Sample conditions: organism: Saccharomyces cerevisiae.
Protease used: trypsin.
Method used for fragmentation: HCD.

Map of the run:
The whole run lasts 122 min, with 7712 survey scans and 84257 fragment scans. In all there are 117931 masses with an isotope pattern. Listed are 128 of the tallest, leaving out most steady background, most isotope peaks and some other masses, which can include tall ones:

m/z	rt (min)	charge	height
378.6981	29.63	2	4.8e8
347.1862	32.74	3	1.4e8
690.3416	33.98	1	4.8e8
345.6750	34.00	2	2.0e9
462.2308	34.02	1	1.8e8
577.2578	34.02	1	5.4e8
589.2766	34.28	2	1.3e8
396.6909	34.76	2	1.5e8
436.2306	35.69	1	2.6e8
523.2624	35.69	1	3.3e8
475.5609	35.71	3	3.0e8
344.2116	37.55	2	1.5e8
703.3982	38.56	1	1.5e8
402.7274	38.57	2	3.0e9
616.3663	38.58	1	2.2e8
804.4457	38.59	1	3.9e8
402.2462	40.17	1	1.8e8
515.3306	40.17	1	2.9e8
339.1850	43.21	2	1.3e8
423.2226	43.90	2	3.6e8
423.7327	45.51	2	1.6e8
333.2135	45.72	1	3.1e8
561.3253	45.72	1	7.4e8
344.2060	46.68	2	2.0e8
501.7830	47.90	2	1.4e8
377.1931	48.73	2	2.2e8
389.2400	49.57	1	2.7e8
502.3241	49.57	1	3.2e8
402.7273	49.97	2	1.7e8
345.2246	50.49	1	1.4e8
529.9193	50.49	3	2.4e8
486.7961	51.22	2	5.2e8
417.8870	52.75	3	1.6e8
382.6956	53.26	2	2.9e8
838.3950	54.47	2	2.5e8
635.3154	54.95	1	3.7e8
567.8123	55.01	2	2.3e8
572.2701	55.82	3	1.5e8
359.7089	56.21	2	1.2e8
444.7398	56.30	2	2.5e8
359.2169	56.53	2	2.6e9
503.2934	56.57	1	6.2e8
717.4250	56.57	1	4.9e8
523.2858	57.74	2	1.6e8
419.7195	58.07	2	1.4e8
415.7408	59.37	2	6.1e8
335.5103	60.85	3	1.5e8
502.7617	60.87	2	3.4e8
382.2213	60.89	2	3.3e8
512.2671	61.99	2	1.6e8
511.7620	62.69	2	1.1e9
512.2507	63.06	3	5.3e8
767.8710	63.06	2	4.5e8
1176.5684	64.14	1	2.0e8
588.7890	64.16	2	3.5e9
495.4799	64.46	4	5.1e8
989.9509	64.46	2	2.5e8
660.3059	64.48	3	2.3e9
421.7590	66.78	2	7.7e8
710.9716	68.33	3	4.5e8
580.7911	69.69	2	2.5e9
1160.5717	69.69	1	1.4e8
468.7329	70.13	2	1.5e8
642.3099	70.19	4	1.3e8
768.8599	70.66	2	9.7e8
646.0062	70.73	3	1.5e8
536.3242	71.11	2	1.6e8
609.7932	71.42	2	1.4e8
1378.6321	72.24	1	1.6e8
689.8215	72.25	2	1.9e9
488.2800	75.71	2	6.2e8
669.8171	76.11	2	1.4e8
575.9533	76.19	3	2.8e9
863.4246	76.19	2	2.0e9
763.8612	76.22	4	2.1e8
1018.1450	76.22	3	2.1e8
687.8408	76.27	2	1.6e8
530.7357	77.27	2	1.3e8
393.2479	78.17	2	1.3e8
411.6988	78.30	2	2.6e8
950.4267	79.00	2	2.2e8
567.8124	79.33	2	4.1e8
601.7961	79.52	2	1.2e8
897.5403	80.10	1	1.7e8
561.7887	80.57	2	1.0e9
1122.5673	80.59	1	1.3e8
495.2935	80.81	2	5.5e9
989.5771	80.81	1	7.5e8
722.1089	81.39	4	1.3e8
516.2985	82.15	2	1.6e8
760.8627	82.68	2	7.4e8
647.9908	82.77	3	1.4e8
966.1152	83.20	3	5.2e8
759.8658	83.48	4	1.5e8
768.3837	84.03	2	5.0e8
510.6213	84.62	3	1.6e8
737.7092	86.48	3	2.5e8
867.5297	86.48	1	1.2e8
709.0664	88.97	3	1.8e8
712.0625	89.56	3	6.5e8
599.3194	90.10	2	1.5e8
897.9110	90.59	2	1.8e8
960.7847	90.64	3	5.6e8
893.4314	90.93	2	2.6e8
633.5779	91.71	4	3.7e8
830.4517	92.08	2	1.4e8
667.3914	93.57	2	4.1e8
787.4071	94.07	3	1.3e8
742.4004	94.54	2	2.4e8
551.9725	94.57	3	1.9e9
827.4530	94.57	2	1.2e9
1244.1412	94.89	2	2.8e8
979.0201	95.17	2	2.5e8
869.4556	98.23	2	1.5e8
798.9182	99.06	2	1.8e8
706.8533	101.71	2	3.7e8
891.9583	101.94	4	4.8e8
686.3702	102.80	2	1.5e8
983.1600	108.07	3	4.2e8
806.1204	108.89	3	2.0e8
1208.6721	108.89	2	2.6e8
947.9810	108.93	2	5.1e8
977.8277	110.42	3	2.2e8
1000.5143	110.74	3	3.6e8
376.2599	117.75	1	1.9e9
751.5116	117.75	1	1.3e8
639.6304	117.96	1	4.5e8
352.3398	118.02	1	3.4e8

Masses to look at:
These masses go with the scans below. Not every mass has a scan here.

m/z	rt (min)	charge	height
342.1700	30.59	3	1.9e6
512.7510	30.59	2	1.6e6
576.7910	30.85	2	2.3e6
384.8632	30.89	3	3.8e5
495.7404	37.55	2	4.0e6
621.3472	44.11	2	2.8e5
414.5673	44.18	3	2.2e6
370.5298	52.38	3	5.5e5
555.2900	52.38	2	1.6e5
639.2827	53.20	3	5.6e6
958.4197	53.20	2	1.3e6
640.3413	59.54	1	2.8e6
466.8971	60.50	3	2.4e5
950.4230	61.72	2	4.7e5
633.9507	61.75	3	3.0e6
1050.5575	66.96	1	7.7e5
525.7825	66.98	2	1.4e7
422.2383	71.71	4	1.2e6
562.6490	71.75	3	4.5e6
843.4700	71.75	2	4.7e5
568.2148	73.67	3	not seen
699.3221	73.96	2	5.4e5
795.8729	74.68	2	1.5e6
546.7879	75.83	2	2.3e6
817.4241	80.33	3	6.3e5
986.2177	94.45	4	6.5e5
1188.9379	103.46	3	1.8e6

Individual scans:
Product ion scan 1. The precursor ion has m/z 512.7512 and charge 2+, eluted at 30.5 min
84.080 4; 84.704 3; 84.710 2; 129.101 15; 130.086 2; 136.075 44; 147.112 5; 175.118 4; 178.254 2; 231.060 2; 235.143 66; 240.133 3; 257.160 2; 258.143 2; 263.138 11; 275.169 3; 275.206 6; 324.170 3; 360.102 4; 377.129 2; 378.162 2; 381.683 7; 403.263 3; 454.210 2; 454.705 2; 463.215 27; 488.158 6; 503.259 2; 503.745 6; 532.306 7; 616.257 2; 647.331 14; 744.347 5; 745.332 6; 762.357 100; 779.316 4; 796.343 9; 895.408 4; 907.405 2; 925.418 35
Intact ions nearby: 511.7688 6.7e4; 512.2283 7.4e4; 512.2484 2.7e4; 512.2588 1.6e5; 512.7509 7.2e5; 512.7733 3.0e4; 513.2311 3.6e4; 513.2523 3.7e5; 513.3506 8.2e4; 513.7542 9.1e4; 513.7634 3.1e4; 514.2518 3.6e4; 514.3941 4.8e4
Matched peaks:
y1 +K 147.112
y2 +K 275.206
y3 +Q 403.263
y4 +E 532.306
y5 +D 647.331
y5²⁺ 324.170
y6 +N[+0.9840] 762.357
y6²⁺ 381.683
y7 +Y 925.418
y7²⁺ 463.215
b2 +VY 263.138
b3 +N[+0.9840] 378.162
y1-H2O 129.101
y1-NH3 130.086
y4-NH3²⁺ 258.143
y6-H2O 744.347
y6-NH3 745.332
y7-H2O 907.405
y7-H2O²⁺ 454.210
y7-NH3²⁺ 454.705
a2 235.143
p-H2O²⁺ 503.745
internal-N[+0.9840]D 231.060
internal-QK 257.160
internal-N[+0.9840]DE 360.102
internal-N[+0.9840]DEQ 488.158
Imm-K-NH3 84.080
Imm-Y 136.075
What it could be: {"VYN[+0.9840]DEQKK": 0.99}

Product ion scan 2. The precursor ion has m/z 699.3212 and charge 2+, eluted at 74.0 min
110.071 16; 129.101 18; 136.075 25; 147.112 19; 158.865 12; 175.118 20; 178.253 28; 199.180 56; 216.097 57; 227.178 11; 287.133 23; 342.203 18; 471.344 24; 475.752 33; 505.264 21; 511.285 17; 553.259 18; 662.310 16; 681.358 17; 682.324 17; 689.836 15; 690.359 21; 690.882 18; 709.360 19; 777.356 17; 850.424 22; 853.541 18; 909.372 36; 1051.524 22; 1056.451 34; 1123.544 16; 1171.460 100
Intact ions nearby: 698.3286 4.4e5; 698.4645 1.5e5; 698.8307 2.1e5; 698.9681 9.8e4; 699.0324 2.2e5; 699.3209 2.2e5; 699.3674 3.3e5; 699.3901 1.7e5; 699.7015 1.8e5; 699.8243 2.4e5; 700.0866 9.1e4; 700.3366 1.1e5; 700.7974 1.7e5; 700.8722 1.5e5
Matched peaks:
y1 +R 175.118
y8 909.372
y9 +F 1056.451
y10 +D 1171.460
b2 +II 227.178
b3 +D 342.203
a2 199.180
What it could be: {"IIDFGSSC[+71.0371]EEAR": 0.90}

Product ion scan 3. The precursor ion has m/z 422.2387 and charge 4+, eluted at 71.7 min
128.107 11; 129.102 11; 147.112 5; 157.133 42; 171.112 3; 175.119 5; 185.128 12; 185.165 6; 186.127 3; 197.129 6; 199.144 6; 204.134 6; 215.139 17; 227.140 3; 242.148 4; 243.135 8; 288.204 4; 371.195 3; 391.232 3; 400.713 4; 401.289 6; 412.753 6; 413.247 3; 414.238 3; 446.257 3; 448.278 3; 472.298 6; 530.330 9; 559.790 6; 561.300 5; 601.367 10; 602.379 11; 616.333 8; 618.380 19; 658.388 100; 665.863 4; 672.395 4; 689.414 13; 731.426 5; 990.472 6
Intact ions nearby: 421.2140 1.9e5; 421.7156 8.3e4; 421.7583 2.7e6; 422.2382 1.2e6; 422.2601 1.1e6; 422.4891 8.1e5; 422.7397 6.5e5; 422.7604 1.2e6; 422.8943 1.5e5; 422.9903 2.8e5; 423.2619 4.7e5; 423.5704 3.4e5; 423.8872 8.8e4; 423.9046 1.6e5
Matched peaks:
y1 +K 147.112
y2 +G 204.134
y4 +LE 446.257
y9 990.472
y10²⁺ +K 559.790
y11²⁺ +L 616.333
y12²⁺ +V 665.863
b2 +LE 243.135
b11³⁺ 414.238
y1-H2O 129.102
y7-H2O²⁺ 400.713
a2 215.139
What it could be: {"LEIVLKGDEKDLEGK": 0.99}

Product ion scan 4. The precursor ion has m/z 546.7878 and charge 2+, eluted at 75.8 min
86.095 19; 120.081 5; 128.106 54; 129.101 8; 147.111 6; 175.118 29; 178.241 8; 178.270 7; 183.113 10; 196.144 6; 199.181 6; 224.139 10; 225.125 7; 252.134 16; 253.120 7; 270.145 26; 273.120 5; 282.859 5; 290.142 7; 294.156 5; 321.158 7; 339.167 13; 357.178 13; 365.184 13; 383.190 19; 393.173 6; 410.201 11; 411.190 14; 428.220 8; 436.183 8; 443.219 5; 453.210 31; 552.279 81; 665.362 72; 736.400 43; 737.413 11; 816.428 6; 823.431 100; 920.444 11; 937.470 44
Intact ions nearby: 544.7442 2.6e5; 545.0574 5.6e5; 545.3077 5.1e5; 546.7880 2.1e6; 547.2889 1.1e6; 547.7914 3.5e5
Matched peaks:
y1 +R 175.118
y2 +D 290.142
y3 +Y 453.210
y4 +V 552.279
y5 +I 665.362
y6 +A 736.400
y7 +S 823.431
y8 +N 937.470
b2 +[+42.0106]-LN 270.145
b3 +S 357.178
b4 +A 428.220
y2-NH3 273.120
y3-NH3 436.183
y8-NH3 920.444
b2-H2O 252.134
b2-NH3 253.120
b3-H2O 339.167
b4-H2O 410.201
b4-NH3 411.190
a1 128.106
Imm-L/I 86.095
What it could be: {"[+42.0106]-LNSAIVYDR": 0.85, "another sequence or form": 0.15}

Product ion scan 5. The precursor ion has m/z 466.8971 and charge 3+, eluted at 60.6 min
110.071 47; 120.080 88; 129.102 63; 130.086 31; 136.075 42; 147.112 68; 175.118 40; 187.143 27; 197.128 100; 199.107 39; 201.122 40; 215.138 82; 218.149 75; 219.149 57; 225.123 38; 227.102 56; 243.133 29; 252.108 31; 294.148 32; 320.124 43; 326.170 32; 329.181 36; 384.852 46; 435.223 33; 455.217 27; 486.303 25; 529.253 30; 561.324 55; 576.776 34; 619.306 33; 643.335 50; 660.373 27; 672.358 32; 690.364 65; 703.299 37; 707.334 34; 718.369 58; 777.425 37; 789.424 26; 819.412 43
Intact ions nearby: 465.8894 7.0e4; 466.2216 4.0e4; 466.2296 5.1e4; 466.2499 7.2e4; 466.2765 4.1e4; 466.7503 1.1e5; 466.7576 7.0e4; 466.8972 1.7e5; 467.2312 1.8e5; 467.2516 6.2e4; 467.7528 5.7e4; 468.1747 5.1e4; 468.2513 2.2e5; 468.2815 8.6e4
Matched peaks:
y1 +K 147.112
y4 +HAC[+71.0371] 529.253
y5 +C[+71.0371] 703.299
y9²⁺ 576.776
y9³⁺ 384.852
y1-H2O 129.102
y1-NH3 130.086
a2 219.149
Imm-H 110.071
Imm-F 120.080
What it could be: {"FVHNVVC[+71.0371]HAC[+71.0371]K": 0.75, "another sequence or form": 0.25}

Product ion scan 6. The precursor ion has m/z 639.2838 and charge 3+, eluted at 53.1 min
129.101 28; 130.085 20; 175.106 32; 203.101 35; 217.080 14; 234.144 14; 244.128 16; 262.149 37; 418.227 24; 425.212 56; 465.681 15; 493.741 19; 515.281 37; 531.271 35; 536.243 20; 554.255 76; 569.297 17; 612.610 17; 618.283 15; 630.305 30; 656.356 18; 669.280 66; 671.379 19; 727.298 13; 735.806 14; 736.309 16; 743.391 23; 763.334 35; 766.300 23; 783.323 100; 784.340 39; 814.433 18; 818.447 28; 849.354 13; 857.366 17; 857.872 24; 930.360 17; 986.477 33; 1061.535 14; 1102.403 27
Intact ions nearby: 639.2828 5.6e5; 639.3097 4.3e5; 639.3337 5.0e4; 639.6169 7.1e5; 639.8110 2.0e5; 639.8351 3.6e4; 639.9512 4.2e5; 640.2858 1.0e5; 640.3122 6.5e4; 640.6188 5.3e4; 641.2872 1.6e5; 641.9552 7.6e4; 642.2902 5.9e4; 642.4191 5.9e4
Matched peaks:
y2 +SR 262.149
y3 +Y 425.212
y4 +E 554.255
y5 +D 669.280
y6 +N 783.323
y7 +M[+15.9949] 930.360
y7²⁺ 465.681
y9 +GD 1102.403
y13²⁺ 735.806
y15²⁺ +DK 857.366
b2 +TT 203.101
b6 656.356
b7 +S 743.391
b8 +A 814.433
b10 +GD 986.477
b10²⁺ 493.741
y4-H2O 536.243
y6-NH3 766.300
y13-NH3²⁺ 727.298
a2 175.106
internal-TD 217.080
internal-DK 244.128
y13²⁺ iso1 736.309
y15²⁺ iso1 857.872
What it could be: {"TTDKPLSAGDM[+15.9949]NDEYSR": 0.99}

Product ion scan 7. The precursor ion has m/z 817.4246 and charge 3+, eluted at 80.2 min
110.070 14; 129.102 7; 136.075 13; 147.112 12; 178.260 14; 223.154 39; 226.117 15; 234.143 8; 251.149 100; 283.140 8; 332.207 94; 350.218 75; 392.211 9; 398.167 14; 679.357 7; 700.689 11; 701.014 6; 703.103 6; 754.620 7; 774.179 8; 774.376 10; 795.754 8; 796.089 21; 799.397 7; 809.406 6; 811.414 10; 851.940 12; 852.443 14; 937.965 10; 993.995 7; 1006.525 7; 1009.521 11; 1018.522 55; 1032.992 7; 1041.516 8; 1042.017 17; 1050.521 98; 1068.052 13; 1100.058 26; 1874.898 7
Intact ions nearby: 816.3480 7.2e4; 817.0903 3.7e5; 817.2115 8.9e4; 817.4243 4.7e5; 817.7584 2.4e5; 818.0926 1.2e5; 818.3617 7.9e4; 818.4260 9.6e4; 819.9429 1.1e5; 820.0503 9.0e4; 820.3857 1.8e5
Matched peaks:
y1 +K 147.112
y2 +S 234.143
y4 +GT 392.211
y9 1006.525
y15²⁺ 851.940
y17²⁺ +GN[+0.9840] 937.965
y19²⁺ +PQ 1050.521
y20²⁺ +V 1100.058
b2 +HL 251.149
b3 +V 350.218
y1-H2O 129.102
y19-CH4SO²⁺ 1018.522
y19-H2O²⁺ 1041.516
y19-NH3²⁺ 1042.017
y20-CH4SO²⁺ 1068.052
b3-H2O 332.207
a2 223.154
p-CH4SO³⁺ 795.754
p-NH3³⁺ 811.414
internal-PQ 226.117
internal-PQG 283.140
internal-PQGN[+0.9840] 398.167
Imm-H 110.070
Imm-Y 136.075
p-CH4SO³⁺ iso1 796.089
y15²⁺ iso1 852.443
What it could be: {"HLVPQGN[+0.9840]GYSLYIRPTM[+15.9949]IGTSK isolated at M+1": 0.85, "another sequence or form": 0.15}

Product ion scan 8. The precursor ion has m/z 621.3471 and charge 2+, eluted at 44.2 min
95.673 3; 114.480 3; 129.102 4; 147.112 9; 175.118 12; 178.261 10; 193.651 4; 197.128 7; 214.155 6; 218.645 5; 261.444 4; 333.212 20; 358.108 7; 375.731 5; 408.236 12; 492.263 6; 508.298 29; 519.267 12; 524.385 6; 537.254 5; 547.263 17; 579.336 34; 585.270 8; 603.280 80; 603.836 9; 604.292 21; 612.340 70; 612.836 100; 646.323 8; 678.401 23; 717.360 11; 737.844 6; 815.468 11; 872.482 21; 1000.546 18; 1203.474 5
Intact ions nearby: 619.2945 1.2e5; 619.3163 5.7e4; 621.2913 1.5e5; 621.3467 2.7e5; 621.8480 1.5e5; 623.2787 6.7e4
Matched peaks:
y1 +R 175.118
y4 +PHV 508.298
y5 +A 579.336
y6 +V 678.401
y7 +H 815.468
y7²⁺ 408.236
y8 +G 872.482
y9 +Q 1000.546
y9-NH3²⁺ 492.263
b5-NH3 547.263
b6-NH3 646.323
b7-NH3 717.360
a2 214.155
p-H2O²⁺ 612.340
p-NH3²⁺ 612.836
What it could be: {"QLQGHVAPHVR": 0.99}

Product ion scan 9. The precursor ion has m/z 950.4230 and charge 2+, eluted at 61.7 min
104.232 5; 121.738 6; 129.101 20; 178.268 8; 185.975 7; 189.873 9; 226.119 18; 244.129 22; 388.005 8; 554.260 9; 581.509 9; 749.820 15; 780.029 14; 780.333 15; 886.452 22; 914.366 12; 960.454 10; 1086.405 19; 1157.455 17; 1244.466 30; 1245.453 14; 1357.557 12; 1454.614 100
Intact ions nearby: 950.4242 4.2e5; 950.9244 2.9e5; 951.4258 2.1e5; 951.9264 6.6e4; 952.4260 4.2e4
Compared with scan 6, the neutral mass is about 16.00 Da lighter. Recurring here: that scan's y4. Moved by the same mass: scan 6's y7 to 914.366, y9 to 1086.405.
Matched peaks:
y4 554.260
y7 +MND 914.366
y9 +GD 1086.405
y10 +A 1157.455
y11 +S 1244.466
y12 +L 1357.557
y13 +P 1454.614
internal-DK 244.129
What it could be: {"TTDKPLSAGDMNDEYSR": 0.90}

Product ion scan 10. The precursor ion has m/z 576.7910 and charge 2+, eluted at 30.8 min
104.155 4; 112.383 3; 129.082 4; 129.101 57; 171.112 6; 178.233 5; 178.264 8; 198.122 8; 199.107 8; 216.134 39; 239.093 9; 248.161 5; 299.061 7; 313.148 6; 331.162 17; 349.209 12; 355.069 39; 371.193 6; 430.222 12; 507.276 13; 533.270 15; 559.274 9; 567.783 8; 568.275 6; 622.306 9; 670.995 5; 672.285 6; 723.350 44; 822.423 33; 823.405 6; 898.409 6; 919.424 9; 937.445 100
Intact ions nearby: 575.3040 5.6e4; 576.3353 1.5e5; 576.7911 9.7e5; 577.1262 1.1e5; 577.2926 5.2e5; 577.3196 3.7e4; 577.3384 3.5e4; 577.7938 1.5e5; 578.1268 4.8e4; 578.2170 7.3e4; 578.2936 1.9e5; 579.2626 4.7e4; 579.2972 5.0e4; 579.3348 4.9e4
Matched peaks:
y2 +TK 248.161
y3 +T 349.209
y5 +SA 507.276
y6 +D 622.306
y7 +T 723.350
y8 +V 822.423
y9 +D 937.445
y10²⁺ +K 533.270
b2 +SK 216.134
b3 +D 331.162
b4 +V 430.222
y1-H2O 129.101
y9-H2O 919.424
b2-H2O 198.122
b2-NH3 199.107
b3-H2O 313.148
p-H2O²⁺ 567.783
p-NH3²⁺ 568.275
What it could be: {"SKDVTDSATTK": 0.99}

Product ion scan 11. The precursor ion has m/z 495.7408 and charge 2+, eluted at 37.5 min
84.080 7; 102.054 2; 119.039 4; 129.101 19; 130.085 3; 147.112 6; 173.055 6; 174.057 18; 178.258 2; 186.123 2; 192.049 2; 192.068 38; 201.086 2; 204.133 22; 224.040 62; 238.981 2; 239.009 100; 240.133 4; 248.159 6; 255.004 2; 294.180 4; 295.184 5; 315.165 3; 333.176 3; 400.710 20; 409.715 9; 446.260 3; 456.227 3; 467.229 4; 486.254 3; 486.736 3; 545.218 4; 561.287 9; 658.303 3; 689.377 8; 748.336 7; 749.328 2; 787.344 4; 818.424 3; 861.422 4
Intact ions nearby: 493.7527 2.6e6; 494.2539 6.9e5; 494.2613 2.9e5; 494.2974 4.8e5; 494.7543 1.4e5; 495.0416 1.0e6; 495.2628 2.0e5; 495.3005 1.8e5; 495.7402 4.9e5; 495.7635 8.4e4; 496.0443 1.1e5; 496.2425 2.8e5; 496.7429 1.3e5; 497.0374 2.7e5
Against scan 3, the neutral mass is about 695.46 Da lighter. Shared peaks include scan 3's y1, y2 and y4.
Matched peaks:
y1 +K 147.112
y2 +G 204.133
y3 +E 333.176
y4 +L 446.260
y5 +D 561.287
y6 +K 689.377
y7 +E 818.424
y7²⁺ 409.715
y8²⁺ +D 467.229
b2 +GD 173.055
b5 +EKD 545.218
b6 +L 658.303
b7 +E 787.344
y1-H2O 129.101
y1-NH3 130.085
y2-H2O 186.123
y3-H2O 315.165
y7-H2O²⁺ 400.710
p-H2O²⁺ 486.736
internal-EKDL 486.254
Imm-K-NH3 84.080
Imm-E 102.054
What it could be: {"GDEKDLEGK": 0.99}

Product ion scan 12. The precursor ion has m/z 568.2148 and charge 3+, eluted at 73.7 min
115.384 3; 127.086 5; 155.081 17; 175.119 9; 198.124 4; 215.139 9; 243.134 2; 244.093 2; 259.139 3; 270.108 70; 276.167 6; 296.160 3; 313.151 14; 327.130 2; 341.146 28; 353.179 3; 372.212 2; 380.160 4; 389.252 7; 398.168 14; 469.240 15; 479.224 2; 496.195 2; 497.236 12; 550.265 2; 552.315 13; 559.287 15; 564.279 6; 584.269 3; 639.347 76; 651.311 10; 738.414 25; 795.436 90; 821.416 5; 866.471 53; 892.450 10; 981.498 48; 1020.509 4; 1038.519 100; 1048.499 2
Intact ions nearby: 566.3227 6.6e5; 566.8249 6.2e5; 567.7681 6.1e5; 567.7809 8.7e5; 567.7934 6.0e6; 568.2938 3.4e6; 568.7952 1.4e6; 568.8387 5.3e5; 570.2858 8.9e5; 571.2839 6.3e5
Matched peaks: nothing assigned
What it could be: no reliable match

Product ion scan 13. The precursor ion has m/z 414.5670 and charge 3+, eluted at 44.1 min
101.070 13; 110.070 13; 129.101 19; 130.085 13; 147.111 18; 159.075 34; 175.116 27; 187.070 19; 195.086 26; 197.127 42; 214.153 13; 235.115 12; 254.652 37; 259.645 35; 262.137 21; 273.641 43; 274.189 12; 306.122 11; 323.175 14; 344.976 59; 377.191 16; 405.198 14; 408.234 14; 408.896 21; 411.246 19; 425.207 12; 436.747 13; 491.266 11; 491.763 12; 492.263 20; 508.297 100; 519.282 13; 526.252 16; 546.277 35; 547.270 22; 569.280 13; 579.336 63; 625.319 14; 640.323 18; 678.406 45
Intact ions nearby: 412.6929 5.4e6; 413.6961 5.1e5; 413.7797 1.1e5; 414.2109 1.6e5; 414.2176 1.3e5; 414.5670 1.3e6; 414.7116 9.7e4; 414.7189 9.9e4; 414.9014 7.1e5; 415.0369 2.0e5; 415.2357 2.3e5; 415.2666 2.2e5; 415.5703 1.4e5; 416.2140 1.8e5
The same neutral mass as scan 8, in a different charge state and at about the same time. Recurring here: scan 8's y1, y4, y5, y6 and y7²⁺.
Matched peaks:
y1 +R 175.116
y2 +V 274.189
y3 +H 411.246
y4 +P 508.297
y4²⁺ 254.652
y5 +A 579.336
y6 +V 678.406
y7²⁺ +H 408.234
y8²⁺ +G 436.747
y4-NH3 491.266
y9-NH3²⁺ 492.263
b5-H2O 546.277
b5-NH3 547.270
b5-H2O²⁺ 273.641
b6-H2O²⁺ 323.175
a1 101.070
a2 214.153
p-NH3³⁺ 408.896
internal-GH 195.086
Imm-H 110.070
What it could be: {"QLQGHVAPHVR": 0.99}

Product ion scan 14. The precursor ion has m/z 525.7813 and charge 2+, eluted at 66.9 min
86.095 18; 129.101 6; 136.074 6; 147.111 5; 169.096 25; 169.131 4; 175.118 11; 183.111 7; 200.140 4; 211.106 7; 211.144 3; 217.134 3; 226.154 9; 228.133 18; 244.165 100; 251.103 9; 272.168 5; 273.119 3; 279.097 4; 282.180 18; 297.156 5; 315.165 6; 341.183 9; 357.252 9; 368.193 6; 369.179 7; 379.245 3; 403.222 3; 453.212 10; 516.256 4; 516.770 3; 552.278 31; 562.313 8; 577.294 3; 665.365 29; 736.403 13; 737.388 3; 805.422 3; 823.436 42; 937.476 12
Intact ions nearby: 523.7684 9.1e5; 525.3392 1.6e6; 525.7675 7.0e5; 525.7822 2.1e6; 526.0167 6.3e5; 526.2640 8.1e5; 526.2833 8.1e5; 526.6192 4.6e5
Compared with scan 4, this peptide measures about 42.01 Da lighter. Recurring here: that scan's y1, y3, y4, y5, y6, y7 and y8. Shifted by that mass: that scan's b2 to 228.133, b3 to 315.165.
Matched peaks:
y1 +R 175.118
y3 +YD 453.212
y4 +V 552.278
y5 +I 665.365
y6 +A 736.403
y7 +S 823.436
y8 +N 937.476
b2 +LN 228.133
b3 +S 315.165
y2-NH3 273.119
y7-H2O 805.422
y7-H2O²⁺ 403.222
b2-NH3 211.106
b3-H2O 297.156
b4-H2O 368.193
b4-NH3 369.179
a2 200.140
p-H2O²⁺ 516.770
internal-YD-CO 251.103
internal-YD 279.097
Imm-L/I 86.095
Imm-Y 136.074
What it could be: {"LNSAIVYDR": 0.99}

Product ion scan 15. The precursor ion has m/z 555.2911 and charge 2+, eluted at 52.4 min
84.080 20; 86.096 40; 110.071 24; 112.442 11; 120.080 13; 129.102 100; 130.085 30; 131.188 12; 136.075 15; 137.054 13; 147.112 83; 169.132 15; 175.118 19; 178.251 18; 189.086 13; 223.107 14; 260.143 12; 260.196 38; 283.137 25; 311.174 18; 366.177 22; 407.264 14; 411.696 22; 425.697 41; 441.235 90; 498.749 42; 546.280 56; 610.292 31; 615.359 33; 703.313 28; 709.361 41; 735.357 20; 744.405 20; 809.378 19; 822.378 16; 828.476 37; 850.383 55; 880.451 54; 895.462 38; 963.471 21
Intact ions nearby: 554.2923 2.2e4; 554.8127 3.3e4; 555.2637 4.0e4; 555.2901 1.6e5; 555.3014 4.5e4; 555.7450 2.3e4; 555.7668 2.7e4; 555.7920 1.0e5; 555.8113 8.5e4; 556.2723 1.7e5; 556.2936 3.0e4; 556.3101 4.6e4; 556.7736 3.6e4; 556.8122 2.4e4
Matched peaks:
y1 +K 147.112
y2 +I 260.196
y3 +F 407.264
y5 +HA 615.359
y6 +E 744.405
y7²⁺ +H 441.235
y8²⁺ +D 498.749
b3 +LDH 366.177
b6 +EHA 703.313
b7 +F 850.383
b7²⁺ 425.697
b8 +I 963.471
y1-H2O 129.102
y1-NH3 130.085
p-H2O²⁺ 546.280
Imm-K-NH3 84.080
Imm-L/I 86.096
Imm-H 110.071
Imm-F 120.080
What it could be: {"LDHEHAFIK": 0.99}

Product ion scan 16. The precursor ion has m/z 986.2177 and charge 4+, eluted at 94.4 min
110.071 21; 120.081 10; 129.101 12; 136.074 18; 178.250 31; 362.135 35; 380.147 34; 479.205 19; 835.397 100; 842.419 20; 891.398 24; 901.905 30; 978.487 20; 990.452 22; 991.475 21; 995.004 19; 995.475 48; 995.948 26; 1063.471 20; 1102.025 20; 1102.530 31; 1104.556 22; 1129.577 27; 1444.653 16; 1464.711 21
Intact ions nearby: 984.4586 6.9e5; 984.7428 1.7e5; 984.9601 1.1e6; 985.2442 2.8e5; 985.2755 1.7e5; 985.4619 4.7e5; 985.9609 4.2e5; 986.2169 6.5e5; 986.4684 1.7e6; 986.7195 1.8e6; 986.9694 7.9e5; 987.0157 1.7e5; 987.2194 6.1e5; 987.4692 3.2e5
Matched peaks:
y7 835.397
y21²⁺ 1102.025
b3 +DTY 380.147
b4 +V 479.205
b7 +QFH 891.398
b8 +V 990.452
y1-H2O 129.101
b3-H2O 362.135
Imm-H 110.071
Imm-F 120.081
Imm-Y 136.074
y21²⁺ iso1 1102.530
What it could be: {"DTYVQFHVLSDTGFETLTGDKAAELSGSHPDYNQAK": 0.60, "another sequence or form": 0.40}

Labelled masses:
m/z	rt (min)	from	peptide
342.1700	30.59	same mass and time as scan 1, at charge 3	VYN[+0.9840]DEQKK
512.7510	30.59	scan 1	VYN[+0.9840]DEQKK
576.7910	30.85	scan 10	SKDVTDSATTK
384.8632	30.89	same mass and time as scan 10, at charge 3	SKDVTDSATTK
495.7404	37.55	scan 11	GDEKDLEGK
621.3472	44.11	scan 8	QLQGHVAPHVR
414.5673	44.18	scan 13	QLQGHVAPHVR
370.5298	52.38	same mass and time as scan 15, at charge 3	LDHEHAFIK
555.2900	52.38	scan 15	LDHEHAFIK
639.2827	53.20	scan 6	TTDKPLSAGDM[+15.9949]NDEYSR
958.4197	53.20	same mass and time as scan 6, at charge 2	TTDKPLSAGDM[+15.9949]NDEYSR
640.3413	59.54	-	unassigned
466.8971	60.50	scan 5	FVHNVVC[+71.0371]HAC[+71.0371]K (uncertain)
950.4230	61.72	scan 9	TTDKPLSAGDMNDEYSR
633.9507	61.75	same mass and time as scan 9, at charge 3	TTDKPLSAGDMNDEYSR
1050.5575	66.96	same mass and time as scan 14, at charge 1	LNSAIVYDR
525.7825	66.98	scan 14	LNSAIVYDR
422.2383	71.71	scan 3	LEIVLKGDEKDLEGK
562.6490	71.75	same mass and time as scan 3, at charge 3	LEIVLKGDEKDLEGK
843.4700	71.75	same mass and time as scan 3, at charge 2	LEIVLKGDEKDLEGK
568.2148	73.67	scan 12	unassigned
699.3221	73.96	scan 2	IIDFGSSC[+71.0371]EEAR
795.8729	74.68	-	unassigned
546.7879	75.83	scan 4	[+42.0106]-LNSAIVYDR
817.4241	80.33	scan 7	HLVPQGN[+0.9840]GYSLYIRPTM[+15.9949]IGTSK isolated at M+1
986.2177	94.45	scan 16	DTYVQFHVLSDTGFETLTGDKAAELSGSHPDYNQAK (uncertain)
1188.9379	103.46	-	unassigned